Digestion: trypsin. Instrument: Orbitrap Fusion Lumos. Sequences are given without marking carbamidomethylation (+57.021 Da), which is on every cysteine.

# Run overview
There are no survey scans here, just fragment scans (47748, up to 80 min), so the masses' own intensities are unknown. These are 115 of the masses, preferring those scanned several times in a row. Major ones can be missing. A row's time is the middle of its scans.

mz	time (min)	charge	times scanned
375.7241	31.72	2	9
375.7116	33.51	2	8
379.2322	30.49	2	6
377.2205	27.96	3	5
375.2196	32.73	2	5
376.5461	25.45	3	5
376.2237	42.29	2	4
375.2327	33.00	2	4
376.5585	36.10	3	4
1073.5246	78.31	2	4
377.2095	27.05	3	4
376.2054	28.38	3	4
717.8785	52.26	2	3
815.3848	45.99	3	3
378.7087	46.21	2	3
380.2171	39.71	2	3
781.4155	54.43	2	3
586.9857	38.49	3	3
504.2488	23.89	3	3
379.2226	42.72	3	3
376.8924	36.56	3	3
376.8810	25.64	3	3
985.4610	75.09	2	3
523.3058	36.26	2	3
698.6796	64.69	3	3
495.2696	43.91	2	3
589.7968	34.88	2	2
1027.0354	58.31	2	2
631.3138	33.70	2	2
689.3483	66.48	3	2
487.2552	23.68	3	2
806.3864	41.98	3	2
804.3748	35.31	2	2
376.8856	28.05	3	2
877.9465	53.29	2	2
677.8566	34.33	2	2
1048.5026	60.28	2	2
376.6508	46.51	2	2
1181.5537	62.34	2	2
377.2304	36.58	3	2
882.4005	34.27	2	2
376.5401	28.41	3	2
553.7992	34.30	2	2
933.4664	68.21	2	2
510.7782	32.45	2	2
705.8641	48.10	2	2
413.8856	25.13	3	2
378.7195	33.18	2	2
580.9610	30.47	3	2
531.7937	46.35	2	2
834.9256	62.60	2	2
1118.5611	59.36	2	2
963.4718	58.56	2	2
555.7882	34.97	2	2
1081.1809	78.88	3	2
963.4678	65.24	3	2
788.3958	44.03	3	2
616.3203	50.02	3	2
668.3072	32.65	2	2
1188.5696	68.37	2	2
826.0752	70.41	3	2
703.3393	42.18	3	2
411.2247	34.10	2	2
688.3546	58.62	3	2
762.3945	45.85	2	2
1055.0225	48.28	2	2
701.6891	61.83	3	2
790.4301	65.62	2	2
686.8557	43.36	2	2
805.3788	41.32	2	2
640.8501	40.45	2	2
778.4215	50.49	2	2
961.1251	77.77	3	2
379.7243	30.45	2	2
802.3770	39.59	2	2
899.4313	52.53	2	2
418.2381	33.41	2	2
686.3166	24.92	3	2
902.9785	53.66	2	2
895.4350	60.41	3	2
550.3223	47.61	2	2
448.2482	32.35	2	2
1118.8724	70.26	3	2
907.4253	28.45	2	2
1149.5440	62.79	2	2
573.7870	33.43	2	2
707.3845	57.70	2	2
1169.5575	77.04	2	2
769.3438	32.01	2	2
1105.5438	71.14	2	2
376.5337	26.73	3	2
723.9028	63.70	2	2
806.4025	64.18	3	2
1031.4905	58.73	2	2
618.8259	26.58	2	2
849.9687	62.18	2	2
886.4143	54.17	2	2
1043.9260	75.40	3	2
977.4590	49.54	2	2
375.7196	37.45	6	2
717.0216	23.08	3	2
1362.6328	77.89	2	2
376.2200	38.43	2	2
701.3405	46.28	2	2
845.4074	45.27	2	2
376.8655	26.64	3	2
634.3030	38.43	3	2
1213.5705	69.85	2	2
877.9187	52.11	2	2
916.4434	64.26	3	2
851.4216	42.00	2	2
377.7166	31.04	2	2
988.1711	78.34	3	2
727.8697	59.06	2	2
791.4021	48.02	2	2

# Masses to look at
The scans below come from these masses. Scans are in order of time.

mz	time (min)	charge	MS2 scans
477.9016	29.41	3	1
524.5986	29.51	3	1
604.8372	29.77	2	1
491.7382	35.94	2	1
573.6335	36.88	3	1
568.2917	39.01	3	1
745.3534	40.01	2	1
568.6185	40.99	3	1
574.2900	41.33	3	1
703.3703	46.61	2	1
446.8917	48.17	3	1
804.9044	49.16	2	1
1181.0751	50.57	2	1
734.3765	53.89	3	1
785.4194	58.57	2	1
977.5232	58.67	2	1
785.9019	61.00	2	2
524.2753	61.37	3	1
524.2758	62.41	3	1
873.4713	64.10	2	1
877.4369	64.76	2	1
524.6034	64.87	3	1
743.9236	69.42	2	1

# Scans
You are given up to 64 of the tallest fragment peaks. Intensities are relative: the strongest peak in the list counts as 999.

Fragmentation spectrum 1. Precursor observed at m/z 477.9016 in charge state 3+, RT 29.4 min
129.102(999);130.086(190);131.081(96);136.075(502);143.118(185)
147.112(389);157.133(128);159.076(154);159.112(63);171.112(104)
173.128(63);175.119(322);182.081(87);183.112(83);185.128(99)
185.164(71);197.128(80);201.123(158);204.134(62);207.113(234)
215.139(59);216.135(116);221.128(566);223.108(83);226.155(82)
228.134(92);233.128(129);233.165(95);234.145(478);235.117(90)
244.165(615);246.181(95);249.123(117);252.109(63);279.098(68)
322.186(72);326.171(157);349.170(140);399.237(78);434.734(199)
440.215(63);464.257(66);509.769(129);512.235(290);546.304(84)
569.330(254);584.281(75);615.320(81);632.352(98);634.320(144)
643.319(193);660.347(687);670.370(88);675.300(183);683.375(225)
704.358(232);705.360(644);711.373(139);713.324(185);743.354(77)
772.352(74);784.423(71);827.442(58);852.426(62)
Peptide candidates:
  FLRENPYYDSK (prob. 99%)
Annotated peaks: y1-H2O = 129.10, y1-NH3 = 130.09, imm(Y) = 136.08, y1 = 147.11, y2-H2O = 216.14, a2 = 233.17, y2 = 234.15, y3 = 349.17, int LRE = 399.24, y4 = 512.24, b4 = 546.30, a5 = 632.35, b5-NH3 = 643.32, b5 = 660.35, y5 = 675.30, y6 = 772.35

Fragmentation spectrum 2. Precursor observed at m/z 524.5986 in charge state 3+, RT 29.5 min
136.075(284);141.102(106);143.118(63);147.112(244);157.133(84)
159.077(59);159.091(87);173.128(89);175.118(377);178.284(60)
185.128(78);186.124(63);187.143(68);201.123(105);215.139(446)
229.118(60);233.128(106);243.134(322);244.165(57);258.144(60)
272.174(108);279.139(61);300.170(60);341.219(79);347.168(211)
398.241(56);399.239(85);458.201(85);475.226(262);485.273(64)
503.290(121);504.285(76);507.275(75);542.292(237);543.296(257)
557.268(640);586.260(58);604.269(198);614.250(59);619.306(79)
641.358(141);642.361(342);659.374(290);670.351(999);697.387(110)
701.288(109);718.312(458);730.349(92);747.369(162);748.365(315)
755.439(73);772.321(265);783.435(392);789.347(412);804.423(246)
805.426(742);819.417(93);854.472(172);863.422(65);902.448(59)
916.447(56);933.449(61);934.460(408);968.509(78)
Peptide candidates:
  N[Deamidated]GRVEIIANEQGN[Deamidated]R (prob. 95%)
Annotated peaks: int IA-CO = 157.13, y1 = 175.12, int IA = 185.13, int VE-CO = 201.12, int EI-CO = 215.14, int VE = 229.12, int EI = 243.13, b5++ = 279.14, y3 = 347.17, y4-NH3 = 458.20, y4 = 475.23, b5 = 557.27, y5-H2O = 586.26, y5 = 604.27, a6 = 642.36, b6 = 670.35, y6-NH3 = 701.29, y6 = 718.31, a7 = 755.44, y7-NH3 = 772.32, b7 = 783.44, y7 = 789.35, b8 = 854.47, b9 = 968.51

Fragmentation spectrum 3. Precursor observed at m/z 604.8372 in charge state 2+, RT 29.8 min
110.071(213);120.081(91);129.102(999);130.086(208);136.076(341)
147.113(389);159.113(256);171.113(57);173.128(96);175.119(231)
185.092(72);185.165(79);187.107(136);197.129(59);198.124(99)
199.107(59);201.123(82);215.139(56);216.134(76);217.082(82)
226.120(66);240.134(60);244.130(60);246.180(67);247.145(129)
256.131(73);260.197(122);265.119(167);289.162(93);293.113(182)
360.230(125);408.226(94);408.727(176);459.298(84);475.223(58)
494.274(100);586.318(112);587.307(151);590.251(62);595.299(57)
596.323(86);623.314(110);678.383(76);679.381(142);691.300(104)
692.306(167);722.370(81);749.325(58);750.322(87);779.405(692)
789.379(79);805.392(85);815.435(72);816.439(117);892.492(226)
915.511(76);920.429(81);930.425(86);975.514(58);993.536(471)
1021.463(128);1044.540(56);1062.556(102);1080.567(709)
Peptide candidates:
  KSTIGVEFATR (prob. 99%)
Annotated peaks: imm(F) = 120.08, y1 = 175.12, b2-H2O = 198.12, b2-NH3 = 199.11, b2 = 216.13, y4 = 494.27, p-NH3++ = 596.32, y5 = 623.31, y7 = 779.41, y8 = 892.49, y9 = 993.54, y10-H2O = 1062.56, y10 = 1080.57

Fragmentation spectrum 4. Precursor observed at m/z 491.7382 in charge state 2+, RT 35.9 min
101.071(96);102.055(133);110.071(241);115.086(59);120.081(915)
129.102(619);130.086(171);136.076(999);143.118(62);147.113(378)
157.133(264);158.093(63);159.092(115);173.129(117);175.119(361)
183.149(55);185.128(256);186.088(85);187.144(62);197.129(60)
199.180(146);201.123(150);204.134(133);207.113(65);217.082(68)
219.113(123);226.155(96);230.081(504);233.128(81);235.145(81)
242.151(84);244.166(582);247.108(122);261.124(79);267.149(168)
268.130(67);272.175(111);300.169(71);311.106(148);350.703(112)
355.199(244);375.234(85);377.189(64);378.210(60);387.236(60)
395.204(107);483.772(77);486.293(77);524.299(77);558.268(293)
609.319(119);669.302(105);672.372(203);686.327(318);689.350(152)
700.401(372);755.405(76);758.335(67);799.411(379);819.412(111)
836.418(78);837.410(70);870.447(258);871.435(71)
Peptide candidates:
  YM[Oxidation]WIEPK (prob. 99%)
Annotated peaks: imm(E) = 102.06, y1-H2O = 129.10, y1-NH3 = 130.09, imm(Y) = 136.08, y1 = 147.11, imm(W) = 159.09, y2-H2O = 226.16, y2 = 244.17, b2-CH4SO = 247.11, b2 = 311.11, y3-H2O = 355.20, y4 = 486.29, y5 = 672.37, y6-CH4SO = 755.41, y6 = 819.41

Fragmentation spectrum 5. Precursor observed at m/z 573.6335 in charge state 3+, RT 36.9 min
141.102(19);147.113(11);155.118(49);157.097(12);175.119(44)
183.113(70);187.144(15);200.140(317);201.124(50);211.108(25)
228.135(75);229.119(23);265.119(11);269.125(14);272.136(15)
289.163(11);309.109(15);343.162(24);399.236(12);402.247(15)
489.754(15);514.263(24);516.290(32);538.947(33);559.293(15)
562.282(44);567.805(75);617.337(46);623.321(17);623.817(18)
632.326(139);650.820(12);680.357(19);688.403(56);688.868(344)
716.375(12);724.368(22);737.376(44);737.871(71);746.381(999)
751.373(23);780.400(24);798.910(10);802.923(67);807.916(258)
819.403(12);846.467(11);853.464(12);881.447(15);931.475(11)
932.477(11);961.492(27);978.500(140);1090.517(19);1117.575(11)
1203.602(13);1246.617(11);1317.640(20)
Peptide candidates:
  NLDIERPTYTNLNR (prob. 99%)
Annotated peaks: y1 = 175.12, a2 = 200.14, int LD-CO = 201.12, b2-NH3 = 211.11, b2 = 228.14, int LD = 229.12, int TY = 265.12, y2-NH3 = 272.14, y2 = 289.16, b3 = 343.16, int IER = 399.24, y3 = 402.25, y8++ = 489.75, int DIER = 514.26, y4 = 516.29, y9-NH3++ = 559.29, y9++ = 567.81, y5 = 617.34, y10-H2O++ = 623.32, y10-NH3++ = 623.82, y10++ = 632.33, y11-NH3++ = 680.36, y11++ = 688.87, b6-NH3 = 724.37, y12-H2O++ = 737.38, y12-NH3++ = 737.87, y12++ = 746.38, y6 = 780.40, y13++ = 802.92, y7 = 881.45, y8 = 978.50, y9-NH3 = 1117.58, b10 = 1203.60, y10-NH3 = 1246.62, b11 = 1317.64

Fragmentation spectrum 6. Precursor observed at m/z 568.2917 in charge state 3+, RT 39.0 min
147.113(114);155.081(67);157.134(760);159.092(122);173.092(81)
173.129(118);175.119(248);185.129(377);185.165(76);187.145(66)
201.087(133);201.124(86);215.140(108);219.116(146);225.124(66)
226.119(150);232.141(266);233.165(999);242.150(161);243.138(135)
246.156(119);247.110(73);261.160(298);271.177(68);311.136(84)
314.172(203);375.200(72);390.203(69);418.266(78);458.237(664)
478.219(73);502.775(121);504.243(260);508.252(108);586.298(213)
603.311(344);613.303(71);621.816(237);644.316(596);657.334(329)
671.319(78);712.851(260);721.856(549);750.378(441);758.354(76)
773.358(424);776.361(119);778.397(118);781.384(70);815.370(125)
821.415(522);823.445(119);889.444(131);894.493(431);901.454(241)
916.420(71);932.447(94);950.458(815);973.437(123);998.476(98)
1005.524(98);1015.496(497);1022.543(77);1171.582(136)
Peptide candidates:
  FLEAAGVNKEWPEGR (prob. 99%)
Annotated peaks: imm(W) = 159.09, int EA-CO = 173.09, y1 = 175.12, int EA = 201.09, y2 = 232.14, a2 = 233.17, b2 = 261.16, int LEA = 314.17, b3 = 390.20, y4 = 458.24, y8++ = 508.25, y10++ = 586.30, y11-NH3++ = 613.30, y11++ = 621.82, y5 = 644.32, y12++ = 657.33, y13-H2O++ = 712.85, y13++ = 721.86, y6 = 773.36, y14++ = 778.40, y7 = 901.45, y8-NH3 = 998.48, y8 = 1015.50, y10 = 1171.58

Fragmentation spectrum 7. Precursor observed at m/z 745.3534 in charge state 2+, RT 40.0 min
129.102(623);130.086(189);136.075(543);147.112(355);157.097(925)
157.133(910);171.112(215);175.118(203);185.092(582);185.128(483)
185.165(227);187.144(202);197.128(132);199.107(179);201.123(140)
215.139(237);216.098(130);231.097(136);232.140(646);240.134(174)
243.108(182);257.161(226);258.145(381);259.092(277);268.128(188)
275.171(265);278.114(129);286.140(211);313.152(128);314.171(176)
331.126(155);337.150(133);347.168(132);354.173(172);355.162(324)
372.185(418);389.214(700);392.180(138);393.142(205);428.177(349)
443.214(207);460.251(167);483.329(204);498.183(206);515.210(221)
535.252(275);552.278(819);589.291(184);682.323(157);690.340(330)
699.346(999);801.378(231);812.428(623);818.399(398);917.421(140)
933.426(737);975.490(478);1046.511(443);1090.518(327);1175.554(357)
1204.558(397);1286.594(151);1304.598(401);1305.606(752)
Peptide candidates:
  SPSNEYLFYNQK (prob. 99%)
Annotated peaks: y1-H2O = 129.10, y1-NH3 = 130.09, imm(Y) = 136.08, y1 = 147.11, a2 = 157.10, b2 = 185.09, int NQ = 243.11, y2-H2O = 257.16, y2-NH3 = 258.15, y2 = 275.17, int YN = 278.11, int SNE = 331.13, y3-NH3 = 372.19, y3 = 389.21, int PSNE = 428.18, b5-NH3 = 498.18, b5 = 515.21, y4-NH3 = 535.25, y4 = 552.28, y5-NH3 = 682.32, y5 = 699.35, y6 = 812.43, y7 = 975.49, y10 = 1305.61

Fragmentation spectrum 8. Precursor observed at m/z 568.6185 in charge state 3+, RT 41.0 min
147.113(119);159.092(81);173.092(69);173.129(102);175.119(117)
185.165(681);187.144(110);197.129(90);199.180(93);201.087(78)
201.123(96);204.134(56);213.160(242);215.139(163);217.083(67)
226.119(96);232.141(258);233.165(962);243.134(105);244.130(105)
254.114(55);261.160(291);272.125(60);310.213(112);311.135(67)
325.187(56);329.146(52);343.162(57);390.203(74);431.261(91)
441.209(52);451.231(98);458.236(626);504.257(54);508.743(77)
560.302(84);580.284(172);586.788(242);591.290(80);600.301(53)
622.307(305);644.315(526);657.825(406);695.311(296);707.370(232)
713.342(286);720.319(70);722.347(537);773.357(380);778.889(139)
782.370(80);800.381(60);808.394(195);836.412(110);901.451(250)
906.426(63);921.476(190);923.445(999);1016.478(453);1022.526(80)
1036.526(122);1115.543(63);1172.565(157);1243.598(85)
Relative to scan 6, the neutral mass is about 0.98 Da heavier. Recurring here: that scan's b2, b3, y1, y2, y4, y5, y6 and y7. Moved by the same mass, divided by the ion's charge: scan 6's y8 to 1016.48, y8++ to 508.74, y10 to 1172.57, y10++ to 586.79, y11++ to 622.31.
Peptide candidates:
  FLEAAGVN[Deamidated]KEWPEGR (prob. 99%)
Annotated peaks: imm(W) = 159.09, int EA-CO = 173.09, y1 = 175.12, int EA = 201.09, int LE-CO = 215.14, y2 = 232.14, a2 = 233.17, int LE = 243.13, int N[Deamidated]K = 244.13, int EAA-H2O = 254.11, b2 = 261.16, int EAA = 272.13, int EAAG = 329.15, int AGVN[Deamidated] = 343.16, b3 = 390.20, y4-NH3 = 441.21, y7++ = 451.23, y4 = 458.24, y8++ = 508.74, y10++ = 586.79, y11++ = 622.31, y5 = 644.32, y12++ = 657.83, y13-H2O++ = 713.34, y13++ = 722.35, y6 = 773.36, y14++ = 778.89, y7 = 901.45, y8 = 1016.48, y9 = 1115.54, y10 = 1172.57, y11 = 1243.60

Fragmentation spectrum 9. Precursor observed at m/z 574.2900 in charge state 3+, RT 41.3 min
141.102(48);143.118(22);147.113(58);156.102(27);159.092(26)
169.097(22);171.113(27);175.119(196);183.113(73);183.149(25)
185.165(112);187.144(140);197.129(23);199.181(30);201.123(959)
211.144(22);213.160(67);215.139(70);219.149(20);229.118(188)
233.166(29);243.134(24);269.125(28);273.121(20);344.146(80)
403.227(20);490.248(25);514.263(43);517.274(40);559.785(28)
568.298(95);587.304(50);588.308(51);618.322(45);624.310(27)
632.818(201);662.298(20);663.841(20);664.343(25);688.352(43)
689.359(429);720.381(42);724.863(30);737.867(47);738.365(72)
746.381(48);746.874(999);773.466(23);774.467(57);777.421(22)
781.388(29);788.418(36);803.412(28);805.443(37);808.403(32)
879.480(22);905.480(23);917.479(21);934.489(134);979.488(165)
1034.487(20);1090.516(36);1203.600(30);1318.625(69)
Peptide candidates:
  N[Deamidated]LDIERPTYTNLN[Deamidated]R (prob. 98%)
Annotated peaks: y1 = 175.12, a2 = 201.12, int IE-CO = 215.14, b2 = 229.12, int IE = 243.13, y2-NH3 = 273.12, b3 = 344.15, y3 = 403.23, y8++ = 490.25, int DIER = 514.26, y4 = 517.27, y9-NH3++ = 559.79, y9++ = 568.30, y5 = 618.32, y10-NH3++ = 624.31, y10++ = 632.82, y11++ = 689.36, y12-H2O++ = 737.87, y12-NH3++ = 738.37, y12++ = 746.87, y6 = 781.39, y13++ = 803.41, y8 = 979.49, b11 = 1318.63

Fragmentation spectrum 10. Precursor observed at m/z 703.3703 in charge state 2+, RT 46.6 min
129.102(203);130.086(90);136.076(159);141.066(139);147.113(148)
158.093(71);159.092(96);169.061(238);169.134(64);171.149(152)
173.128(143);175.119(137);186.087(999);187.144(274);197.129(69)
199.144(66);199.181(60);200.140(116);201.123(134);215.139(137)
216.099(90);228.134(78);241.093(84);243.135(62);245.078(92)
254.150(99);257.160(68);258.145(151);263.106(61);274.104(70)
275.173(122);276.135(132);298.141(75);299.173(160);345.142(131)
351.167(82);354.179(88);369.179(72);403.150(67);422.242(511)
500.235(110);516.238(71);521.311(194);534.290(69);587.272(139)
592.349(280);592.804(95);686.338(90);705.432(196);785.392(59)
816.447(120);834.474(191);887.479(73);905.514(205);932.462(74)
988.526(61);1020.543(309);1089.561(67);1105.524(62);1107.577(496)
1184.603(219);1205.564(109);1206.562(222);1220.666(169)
Peptide candidates:
  ANLSDAEIAVFQK (prob. 99%)
Annotated peaks: y1-H2O = 129.10, y1-NH3 = 130.09, y1 = 147.11, a2 = 158.09, b2-NH3 = 169.06, int LS-CO = 173.13, b2 = 186.09, int NL-CO = 200.14, int LS = 201.12, int EI-CO = 215.14, int NL = 228.13, int EI = 243.14, y2-H2O = 257.16, y2-NH3 = 258.15, int SDA = 274.10, y2 = 275.17, int FQ = 276.14, b3 = 299.17, b4-NH3 = 369.18, int SDAE = 403.15, y3 = 422.24, y4 = 521.31, y5 = 592.35, y6 = 705.43, y7 = 834.47, y8 = 905.51, y9 = 1020.54, y10-H2O = 1089.56, y10 = 1107.58, y11 = 1220.67

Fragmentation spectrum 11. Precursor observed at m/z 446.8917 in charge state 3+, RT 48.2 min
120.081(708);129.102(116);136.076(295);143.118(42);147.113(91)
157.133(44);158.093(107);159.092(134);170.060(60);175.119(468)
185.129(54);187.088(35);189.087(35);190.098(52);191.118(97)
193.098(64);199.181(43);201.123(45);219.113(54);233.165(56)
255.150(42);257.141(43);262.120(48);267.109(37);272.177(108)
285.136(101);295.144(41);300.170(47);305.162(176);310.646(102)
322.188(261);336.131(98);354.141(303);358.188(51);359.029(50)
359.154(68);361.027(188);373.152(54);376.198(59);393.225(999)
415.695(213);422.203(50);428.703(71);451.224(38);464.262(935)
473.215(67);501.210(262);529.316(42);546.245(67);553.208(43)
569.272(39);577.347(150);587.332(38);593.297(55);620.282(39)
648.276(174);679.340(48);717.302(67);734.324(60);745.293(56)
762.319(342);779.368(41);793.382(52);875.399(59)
Peptide candidates:
  SEHFFNLAAFR (prob. 99%)
Annotated peaks: imm(F) = 120.08, int LA-CO = 157.13, y1-NH3 = 158.09, y1 = 175.12, int LA = 185.13, a2 = 189.09, int AF-CO = 191.12, int AF = 219.11, int HF-CO = 257.14, int FN = 262.12, int EH = 267.11, int HF = 285.14, int FF = 295.14, y2-NH3 = 305.16, y2 = 322.19, b3-H2O = 336.13, b3 = 354.14, b6-NH3++ = 373.15, y3-NH3 = 376.20, y3 = 393.23, y4 = 464.26, a4 = 473.22, b4 = 501.21, int HFFN = 546.25, y5 = 577.35, a5 = 620.28, b5 = 648.28, a6 = 734.32, b6-NH3 = 745.29, b6 = 762.32, b7 = 875.40

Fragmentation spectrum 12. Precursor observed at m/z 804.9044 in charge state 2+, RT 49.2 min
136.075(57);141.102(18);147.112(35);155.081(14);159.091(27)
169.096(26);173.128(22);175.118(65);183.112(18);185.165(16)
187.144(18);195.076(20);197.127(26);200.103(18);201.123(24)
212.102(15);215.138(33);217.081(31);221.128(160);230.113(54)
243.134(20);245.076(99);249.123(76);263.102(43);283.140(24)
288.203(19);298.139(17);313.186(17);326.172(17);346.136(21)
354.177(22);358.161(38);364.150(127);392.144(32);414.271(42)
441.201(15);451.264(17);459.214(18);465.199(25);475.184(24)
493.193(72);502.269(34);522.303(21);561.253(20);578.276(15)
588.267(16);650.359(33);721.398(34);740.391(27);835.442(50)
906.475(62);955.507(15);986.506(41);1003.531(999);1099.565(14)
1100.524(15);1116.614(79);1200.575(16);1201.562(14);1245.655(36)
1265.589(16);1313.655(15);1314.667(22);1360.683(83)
Peptide candidates:
  TFDELPANAQAYIR (prob. 99%)
Annotated peaks: imm(Y) = 136.08, int PA-CO = 141.10, int PA = 169.10, y1 = 175.12, int AQ = 200.10, int EL-CO = 215.14, int DE-CO = 217.08, a2 = 221.13, int EL = 243.13, int DE = 245.08, b2 = 249.12, int FD = 263.10, int PAN = 283.14, y2 = 288.20, b3-H2O = 346.14, int PANA = 354.18, int DEL = 358.16, b3 = 364.15, int FDE = 392.14, y3 = 451.26, a4 = 465.20, b4-H2O = 475.18, b4 = 493.19, y9++ = 502.27, y4 = 522.30, b5-H2O = 588.27, y5 = 650.36, y6 = 721.40, y7 = 835.44, y8 = 906.48, y9-NH3 = 986.51, y9 = 1003.53, y10 = 1116.61, y11 = 1245.66, y12 = 1360.68

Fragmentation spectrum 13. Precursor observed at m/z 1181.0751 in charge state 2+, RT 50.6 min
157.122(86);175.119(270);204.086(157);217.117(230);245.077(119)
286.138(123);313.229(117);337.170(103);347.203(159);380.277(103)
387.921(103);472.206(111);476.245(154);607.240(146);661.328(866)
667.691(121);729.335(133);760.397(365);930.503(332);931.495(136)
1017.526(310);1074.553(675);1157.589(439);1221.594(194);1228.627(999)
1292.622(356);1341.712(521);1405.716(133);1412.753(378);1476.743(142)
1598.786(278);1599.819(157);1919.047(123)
Peptide candidates:
  GLGLDENGDALTMGSGLVGQETAR (prob. 90%)
Annotated peaks: y1 = 175.12, int GLD = 286.14, y3 = 347.20, int LDEN = 472.21, y4 = 476.25, y6 = 661.33, y7 = 760.40, y9 = 930.50, y10 = 1017.53, y11 = 1074.55

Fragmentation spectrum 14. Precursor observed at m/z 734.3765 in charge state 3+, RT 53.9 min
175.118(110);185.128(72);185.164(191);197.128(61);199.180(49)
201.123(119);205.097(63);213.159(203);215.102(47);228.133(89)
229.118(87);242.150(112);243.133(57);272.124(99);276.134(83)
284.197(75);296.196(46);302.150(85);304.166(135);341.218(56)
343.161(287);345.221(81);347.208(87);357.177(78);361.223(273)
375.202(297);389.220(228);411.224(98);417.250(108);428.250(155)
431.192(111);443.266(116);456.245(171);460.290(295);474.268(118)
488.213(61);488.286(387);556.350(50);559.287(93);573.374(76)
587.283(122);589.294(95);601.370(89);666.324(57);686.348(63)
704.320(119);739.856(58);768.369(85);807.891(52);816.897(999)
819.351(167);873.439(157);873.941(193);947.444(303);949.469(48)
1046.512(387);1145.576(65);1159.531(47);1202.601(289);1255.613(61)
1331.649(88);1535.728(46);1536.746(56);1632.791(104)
Peptide candidates:
  AGVN[Deamidated]IIPGFEGVVKN[Deamidated]DEDAVR (prob. 95%)
Annotated peaks: y1 = 175.12, int N[Deamidated]I-CO = 201.12, int GF = 205.10, int VN[Deamidated] = 215.10, b3 = 228.13, int N[Deamidated]I = 229.12, int GVN[Deamidated] = 272.12, int PGF = 302.15, b4 = 343.16, y3 = 345.22, a5 = 428.25, int PGFE = 431.19, b5 = 456.25, int PGFEG = 488.21, int PGFEGV = 587.28, y5 = 589.29, y12++ = 666.32, y6 = 704.32, y13++ = 739.86, y14++ = 768.37, y15-H2O++ = 807.89, y15++ = 816.90, y7 = 819.35, y16++ = 873.44, y16++ iso1 = 873.94, y8 = 947.44, y9 = 1046.51, y10 = 1145.58, y11 = 1202.60, y12 = 1331.65, y14 = 1535.73, y15 = 1632.79

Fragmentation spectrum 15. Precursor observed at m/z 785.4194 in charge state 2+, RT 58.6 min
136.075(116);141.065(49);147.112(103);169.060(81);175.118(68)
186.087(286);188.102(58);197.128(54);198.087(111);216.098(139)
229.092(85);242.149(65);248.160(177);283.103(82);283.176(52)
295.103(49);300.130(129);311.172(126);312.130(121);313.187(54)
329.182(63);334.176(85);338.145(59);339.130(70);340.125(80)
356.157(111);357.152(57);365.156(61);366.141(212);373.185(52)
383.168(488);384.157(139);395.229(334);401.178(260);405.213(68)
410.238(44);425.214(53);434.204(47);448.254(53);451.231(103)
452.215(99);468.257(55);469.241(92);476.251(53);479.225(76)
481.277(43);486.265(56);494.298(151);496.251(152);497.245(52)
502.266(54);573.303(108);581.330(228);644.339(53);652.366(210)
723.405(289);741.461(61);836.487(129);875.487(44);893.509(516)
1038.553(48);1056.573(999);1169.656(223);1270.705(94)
Peptide candidates:
  ANNTIYGLAASVFTK (prob. 99%)
Annotated peaks: imm(Y) = 136.08, y1 = 147.11, b2-NH3 = 169.06, b2 = 186.09, int NT-CO = 188.10, int NT-H2O = 198.09, int NT = 216.10, int NN = 229.09, int GLA = 242.15, y2 = 248.16, b3-NH3 = 283.10, b3 = 300.13, int NTI-H2O = 311.17, int GLAA = 313.19, int NTI = 329.18, int IYG = 334.18, a4 = 373.19, b4-H2O = 383.17, y3 = 395.23, b4 = 401.18, int YGLA = 405.21, y8-NH3++ = 410.24, y4 = 494.30, b5-H2O = 496.25, y5 = 581.33, y6 = 652.37, y7 = 723.41, y8 = 836.49, y9 = 893.51, y10-H2O = 1038.55, y10 = 1056.57, y11 = 1169.66, y12 = 1270.71

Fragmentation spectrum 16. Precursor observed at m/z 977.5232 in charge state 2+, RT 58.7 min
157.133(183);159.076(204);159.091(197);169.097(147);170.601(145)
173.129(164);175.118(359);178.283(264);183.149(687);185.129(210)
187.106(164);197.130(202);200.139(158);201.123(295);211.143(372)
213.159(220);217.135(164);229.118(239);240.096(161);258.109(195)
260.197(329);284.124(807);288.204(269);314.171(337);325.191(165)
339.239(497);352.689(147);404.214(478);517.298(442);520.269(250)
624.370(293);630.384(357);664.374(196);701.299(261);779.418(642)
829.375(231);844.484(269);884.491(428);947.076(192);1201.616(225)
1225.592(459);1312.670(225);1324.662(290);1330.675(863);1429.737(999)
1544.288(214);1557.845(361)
Peptide candidates: none found

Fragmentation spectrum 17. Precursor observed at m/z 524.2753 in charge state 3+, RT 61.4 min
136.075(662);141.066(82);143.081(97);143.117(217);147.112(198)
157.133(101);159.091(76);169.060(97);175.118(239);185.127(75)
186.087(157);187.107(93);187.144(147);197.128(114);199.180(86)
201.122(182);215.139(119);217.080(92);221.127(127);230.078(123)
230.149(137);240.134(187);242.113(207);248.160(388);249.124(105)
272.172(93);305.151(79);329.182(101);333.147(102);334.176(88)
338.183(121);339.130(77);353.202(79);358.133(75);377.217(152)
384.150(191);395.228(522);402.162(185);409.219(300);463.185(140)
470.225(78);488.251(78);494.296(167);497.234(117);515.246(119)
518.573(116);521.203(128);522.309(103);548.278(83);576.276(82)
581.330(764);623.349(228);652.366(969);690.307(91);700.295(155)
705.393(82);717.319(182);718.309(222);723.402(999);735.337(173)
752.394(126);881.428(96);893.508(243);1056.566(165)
Relative to scan 15, the neutral mass is about 0.98 Da heavier. The peaks in common include that scan's y2, y3, y4, y5, y6, y7, y9 and y10. Shifted by that mass: scan 15's b4 to 402.16.
Peptide candidates:
  ANN[Deamidated]TIYGLAASVFTK (prob. 95%)
Annotated peaks: imm(Y) = 136.08, int AA = 143.08, y1 = 147.11, int LA-CO = 157.13, b2-NH3 = 169.06, int LA = 185.13, b2 = 186.09, int SV = 187.11, int TI-CO = 187.14, int TI-H2O = 197.13, int TI = 215.14, int N[Deamidated]T = 217.08, int FT-CO = 221.13, int NN[Deamidated] = 230.08, y2-H2O = 230.15, y2 = 248.16, int FT = 249.12, int AASV = 329.18, int IYG = 334.18, y7-H2O++ = 353.20, y3-H2O = 377.22, b4-H2O = 384.15, y3 = 395.23, b4 = 402.16, y4 = 494.30, b5-H2O = 497.23, b5 = 515.25, y5 = 581.33, y6 = 652.37, y7-H2O = 705.39, b7-H2O = 717.32, b7-NH3 = 718.31, y7 = 723.40, y9 = 893.51, y10 = 1056.57

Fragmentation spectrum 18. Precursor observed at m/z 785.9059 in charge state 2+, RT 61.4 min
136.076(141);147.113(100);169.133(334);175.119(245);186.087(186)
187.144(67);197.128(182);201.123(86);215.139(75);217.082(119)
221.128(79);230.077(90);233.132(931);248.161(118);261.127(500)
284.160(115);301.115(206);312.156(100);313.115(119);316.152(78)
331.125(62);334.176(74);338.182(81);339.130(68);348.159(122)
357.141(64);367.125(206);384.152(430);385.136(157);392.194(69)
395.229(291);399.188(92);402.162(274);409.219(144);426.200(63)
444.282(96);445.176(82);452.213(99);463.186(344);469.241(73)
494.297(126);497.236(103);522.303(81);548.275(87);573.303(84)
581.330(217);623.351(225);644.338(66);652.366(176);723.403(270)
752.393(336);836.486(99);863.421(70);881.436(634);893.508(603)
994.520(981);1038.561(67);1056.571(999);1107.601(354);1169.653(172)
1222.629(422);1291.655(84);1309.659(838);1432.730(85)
Same neutral mass as scan 17, in a different charge state and at about the same time. Recurring here: scan 17's y2, y3, y4, y5, y6, y7, y9 and y10.
Peptide candidates:
  ANN[Deamidated]TIYGLAASVFTK (prob. 75%)
  AN[Deamidated]NTIYGLAASVFTK (prob. 15%)
Annotated peaks, assuming the first: imm(Y) = 136.08, y1 = 147.11, b2 = 186.09, y2 = 248.16, b3 = 301.12, int NN[Deamidated]T-H2O = 313.12, int NN[Deamidated]T = 331.13, int IYG = 334.18, b4-H2O = 384.15, b4-NH3 = 385.14, y3 = 395.23, b4 = 402.16, y4 = 494.30, b5-H2O = 497.24, y5 = 581.33, y6 = 652.37, y7 = 723.40, y8 = 836.49, y9 = 893.51, y10-H2O = 1038.56, y10 = 1056.57, y11 = 1169.65

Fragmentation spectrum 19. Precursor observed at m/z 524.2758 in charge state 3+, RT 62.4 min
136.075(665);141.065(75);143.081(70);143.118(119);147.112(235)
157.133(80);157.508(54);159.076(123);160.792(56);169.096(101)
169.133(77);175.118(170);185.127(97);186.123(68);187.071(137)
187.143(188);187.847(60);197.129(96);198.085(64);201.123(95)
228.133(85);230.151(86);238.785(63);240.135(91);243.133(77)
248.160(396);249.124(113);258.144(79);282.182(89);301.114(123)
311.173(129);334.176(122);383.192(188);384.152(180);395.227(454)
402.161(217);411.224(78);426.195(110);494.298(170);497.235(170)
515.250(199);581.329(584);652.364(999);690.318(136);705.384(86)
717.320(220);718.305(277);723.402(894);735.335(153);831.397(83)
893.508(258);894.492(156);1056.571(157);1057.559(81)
The same precursor as scan 17. A modification may sit on another residue here, which would move the fragments between the two sites. The peaks in common include that scan's y2, y3, y4, y5, y6, y7, y9 and y10.
Peptide candidates:
  AN[Deamidated]NTIYGLAASVFTK (prob. 95%)
Annotated peaks: imm(Y) = 136.08, int AA = 143.08, y1 = 147.11, int LA-CO = 157.13, a2 = 159.08, int LA = 185.13, b2 = 187.07, y2-H2O = 230.15, int ASV-H2O = 240.14, y2 = 248.16, int FT = 249.12, int ASV = 258.14, b3 = 301.11, int IYG = 334.18, b4-H2O = 384.15, y3 = 395.23, b4 = 402.16, y4 = 494.30, b5-H2O = 497.24, b5 = 515.25, y5 = 581.33, y6 = 652.36, b7-H2O = 717.32, b7-NH3 = 718.31, y7 = 723.40, b7 = 735.34, y9 = 893.51, y10 = 1056.57

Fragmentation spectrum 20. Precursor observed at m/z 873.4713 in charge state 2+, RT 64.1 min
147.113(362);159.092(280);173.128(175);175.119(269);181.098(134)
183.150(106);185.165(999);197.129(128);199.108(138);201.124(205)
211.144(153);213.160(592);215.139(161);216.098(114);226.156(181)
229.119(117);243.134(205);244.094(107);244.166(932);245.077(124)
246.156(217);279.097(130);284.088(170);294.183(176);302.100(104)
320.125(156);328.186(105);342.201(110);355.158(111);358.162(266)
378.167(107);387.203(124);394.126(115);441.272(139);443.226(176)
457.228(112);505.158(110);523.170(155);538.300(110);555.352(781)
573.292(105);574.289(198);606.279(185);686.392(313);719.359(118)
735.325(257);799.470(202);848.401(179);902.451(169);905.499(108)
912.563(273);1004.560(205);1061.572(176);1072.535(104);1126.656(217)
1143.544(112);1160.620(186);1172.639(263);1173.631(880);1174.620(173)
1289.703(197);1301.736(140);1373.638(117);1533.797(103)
Peptide candidates:
  VLEDYDVLLMPTIPK (prob. 99%)
Annotated peaks: y1 = 147.11, int PT-H2O = 181.10, int IP-CO = 183.15, a2 = 185.17, int TI-H2O = 197.13, int PT = 199.11, int IP = 211.14, b2 = 213.16, int TI = 215.14, y2-H2O = 226.16, int LE = 243.13, y2 = 244.17, int ED = 245.08, int DY = 279.10, int DVL = 328.19, b3 = 342.20, int LED = 358.16, int YDV = 378.17, int DYD = 394.13, y4-NH3 = 441.27, b4 = 457.23, int EDYD = 523.17, y5 = 555.35, y6 = 686.39, b6 = 735.33, y7 = 799.47, y8 = 912.56, y10 = 1126.66, y11 = 1289.70, y13 = 1533.80

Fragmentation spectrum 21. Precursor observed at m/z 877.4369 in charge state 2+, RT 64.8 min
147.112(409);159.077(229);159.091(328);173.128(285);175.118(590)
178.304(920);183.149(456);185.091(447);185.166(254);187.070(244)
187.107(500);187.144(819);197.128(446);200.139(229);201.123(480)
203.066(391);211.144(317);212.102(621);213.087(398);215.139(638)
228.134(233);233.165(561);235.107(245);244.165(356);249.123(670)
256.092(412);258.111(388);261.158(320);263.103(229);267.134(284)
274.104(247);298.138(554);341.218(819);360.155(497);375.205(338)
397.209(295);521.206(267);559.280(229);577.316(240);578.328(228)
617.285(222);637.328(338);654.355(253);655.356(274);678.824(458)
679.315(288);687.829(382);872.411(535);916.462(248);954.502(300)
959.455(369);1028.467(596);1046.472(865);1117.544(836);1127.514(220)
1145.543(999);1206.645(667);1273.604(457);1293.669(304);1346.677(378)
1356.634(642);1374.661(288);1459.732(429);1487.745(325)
Peptide candidates:
  SDDLGRDLSSVQTLFT (prob. 99%)
Annotated peaks: b2 = 203.07, y2-H2O = 249.12, y2 = 267.13, b13-H2O++ = 678.82, b13-NH3++ = 679.32, b13++ = 687.83, b8 = 872.41, b9 = 959.46, b10-H2O = 1028.47, b10 = 1046.47, a11 = 1117.54, b11 = 1145.54, b12 = 1273.60, b13-H2O = 1356.63, b13 = 1374.66, a14 = 1459.73, b14 = 1487.75

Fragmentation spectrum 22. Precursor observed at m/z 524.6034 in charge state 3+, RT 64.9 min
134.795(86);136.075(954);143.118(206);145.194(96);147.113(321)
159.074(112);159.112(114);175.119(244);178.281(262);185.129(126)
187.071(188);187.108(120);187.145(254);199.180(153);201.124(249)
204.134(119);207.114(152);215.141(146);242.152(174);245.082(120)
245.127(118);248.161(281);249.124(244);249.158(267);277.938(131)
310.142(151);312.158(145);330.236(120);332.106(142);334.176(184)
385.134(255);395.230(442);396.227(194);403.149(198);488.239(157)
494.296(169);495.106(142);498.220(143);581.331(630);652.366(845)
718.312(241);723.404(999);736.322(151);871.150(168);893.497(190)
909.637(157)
Relative to scan 19, the neutral mass is about 0.98 Da heavier. The peaks in common include that scan's y1, y2, y3, y4, y5, y6, y7 and y9. Shifted by that mass: scan 19's b4 to 403.15, b7 to 736.32.
Peptide candidates:
  AN[Deamidated]N[Deamidated]TIYGLAASVFTK (prob. 98%)
Annotated peaks: imm(Y) = 136.08, y1 = 147.11, a2 = 159.07, int SV-CO = 159.11, int LA = 185.13, b2 = 187.07, int SV = 187.11, int TI-CO = 187.15, int TI = 215.14, int GLA = 242.15, y2 = 248.16, int FT = 249.12, int N[Deamidated]N[Deamidated]T = 332.11, int IYG = 334.18, b4-H2O = 385.13, y3 = 395.23, b4 = 403.15, y4 = 494.30, b5-H2O = 498.22, y5 = 581.33, y6 = 652.37, b7-H2O = 718.31, y7 = 723.40, b7 = 736.32, y9 = 893.50

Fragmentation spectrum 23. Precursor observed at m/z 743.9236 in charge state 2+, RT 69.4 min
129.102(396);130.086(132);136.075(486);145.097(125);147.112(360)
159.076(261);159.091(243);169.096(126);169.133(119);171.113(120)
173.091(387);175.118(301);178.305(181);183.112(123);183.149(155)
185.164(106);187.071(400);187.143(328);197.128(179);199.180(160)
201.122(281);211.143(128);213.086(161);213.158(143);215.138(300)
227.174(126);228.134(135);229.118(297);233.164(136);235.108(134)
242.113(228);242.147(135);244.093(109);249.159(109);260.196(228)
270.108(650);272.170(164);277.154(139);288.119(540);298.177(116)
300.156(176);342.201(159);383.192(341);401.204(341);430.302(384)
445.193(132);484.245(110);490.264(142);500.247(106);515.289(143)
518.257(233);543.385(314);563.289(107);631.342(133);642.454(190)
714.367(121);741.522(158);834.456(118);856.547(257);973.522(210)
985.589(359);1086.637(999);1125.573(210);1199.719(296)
Peptide candidates:
  DATLTEN[Deamidated]VVLGLLK (prob. 99%)
Annotated peaks: y1-H2O = 129.10, y1-NH3 = 130.09, int AT-CO = 145.10, y1 = 147.11, a2 = 159.08, int LG = 171.11, int AT = 173.09, int VL-CO = 185.16, b2 = 187.07, int TL-CO = 187.14, int TL-H2O = 197.13, int LL-CO = 199.18, int VL = 213.16, int TL = 215.14, int LL = 227.17, y2 = 260.20, b3-H2O = 270.11, b3 = 288.12, b4-H2O = 383.19, b4 = 401.20, y4 = 430.30, int TEN[Deamidated]V = 445.19, y5 = 543.39, y6 = 642.45, y7 = 741.52, y8 = 856.55, y9 = 985.59, y10 = 1086.64, y11 = 1199.72

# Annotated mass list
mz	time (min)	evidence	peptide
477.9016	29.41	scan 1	FLRENPYYDSK
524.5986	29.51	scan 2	N[Deamidated]GRVEIIANEQGN[Deamidated]R
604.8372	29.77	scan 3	KSTIGVEFATR
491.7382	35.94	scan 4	YM[Oxidation]WIEPK
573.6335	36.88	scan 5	NLDIERPTYTNLNR
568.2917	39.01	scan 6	FLEAAGVNKEWPEGR
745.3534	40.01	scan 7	SPSNEYLFYNQK
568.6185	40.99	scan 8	FLEAAGVN[Deamidated]KEWPEGR
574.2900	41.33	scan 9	N[Deamidated]LDIERPTYTNLN[Deamidated]R
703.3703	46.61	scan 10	ANLSDAEIAVFQK
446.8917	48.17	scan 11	SEHFFNLAAFR
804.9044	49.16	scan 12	TFDELPANAQAYIR
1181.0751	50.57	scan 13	GLGLDENGDALTMGSGLVGQETAR
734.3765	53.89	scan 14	AGVN[Deamidated]IIPGFEGVVKN[Deamidated]DEDAVR
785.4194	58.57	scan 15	ANNTIYGLAASVFTK
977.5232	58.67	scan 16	unlabelled
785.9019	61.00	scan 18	ANN[Deamidated]TIYGLAASVFTK (site uncertain)
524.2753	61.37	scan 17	ANN[Deamidated]TIYGLAASVFTK
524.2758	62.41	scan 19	AN[Deamidated]NTIYGLAASVFTK
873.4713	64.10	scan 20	VLEDYDVLLMPTIPK
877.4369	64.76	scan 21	SDDLGRDLSSVQTLFT
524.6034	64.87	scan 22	AN[Deamidated]N[Deamidated]TIYGLAASVFTK
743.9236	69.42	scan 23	DATLTEN[Deamidated]VVLGLLK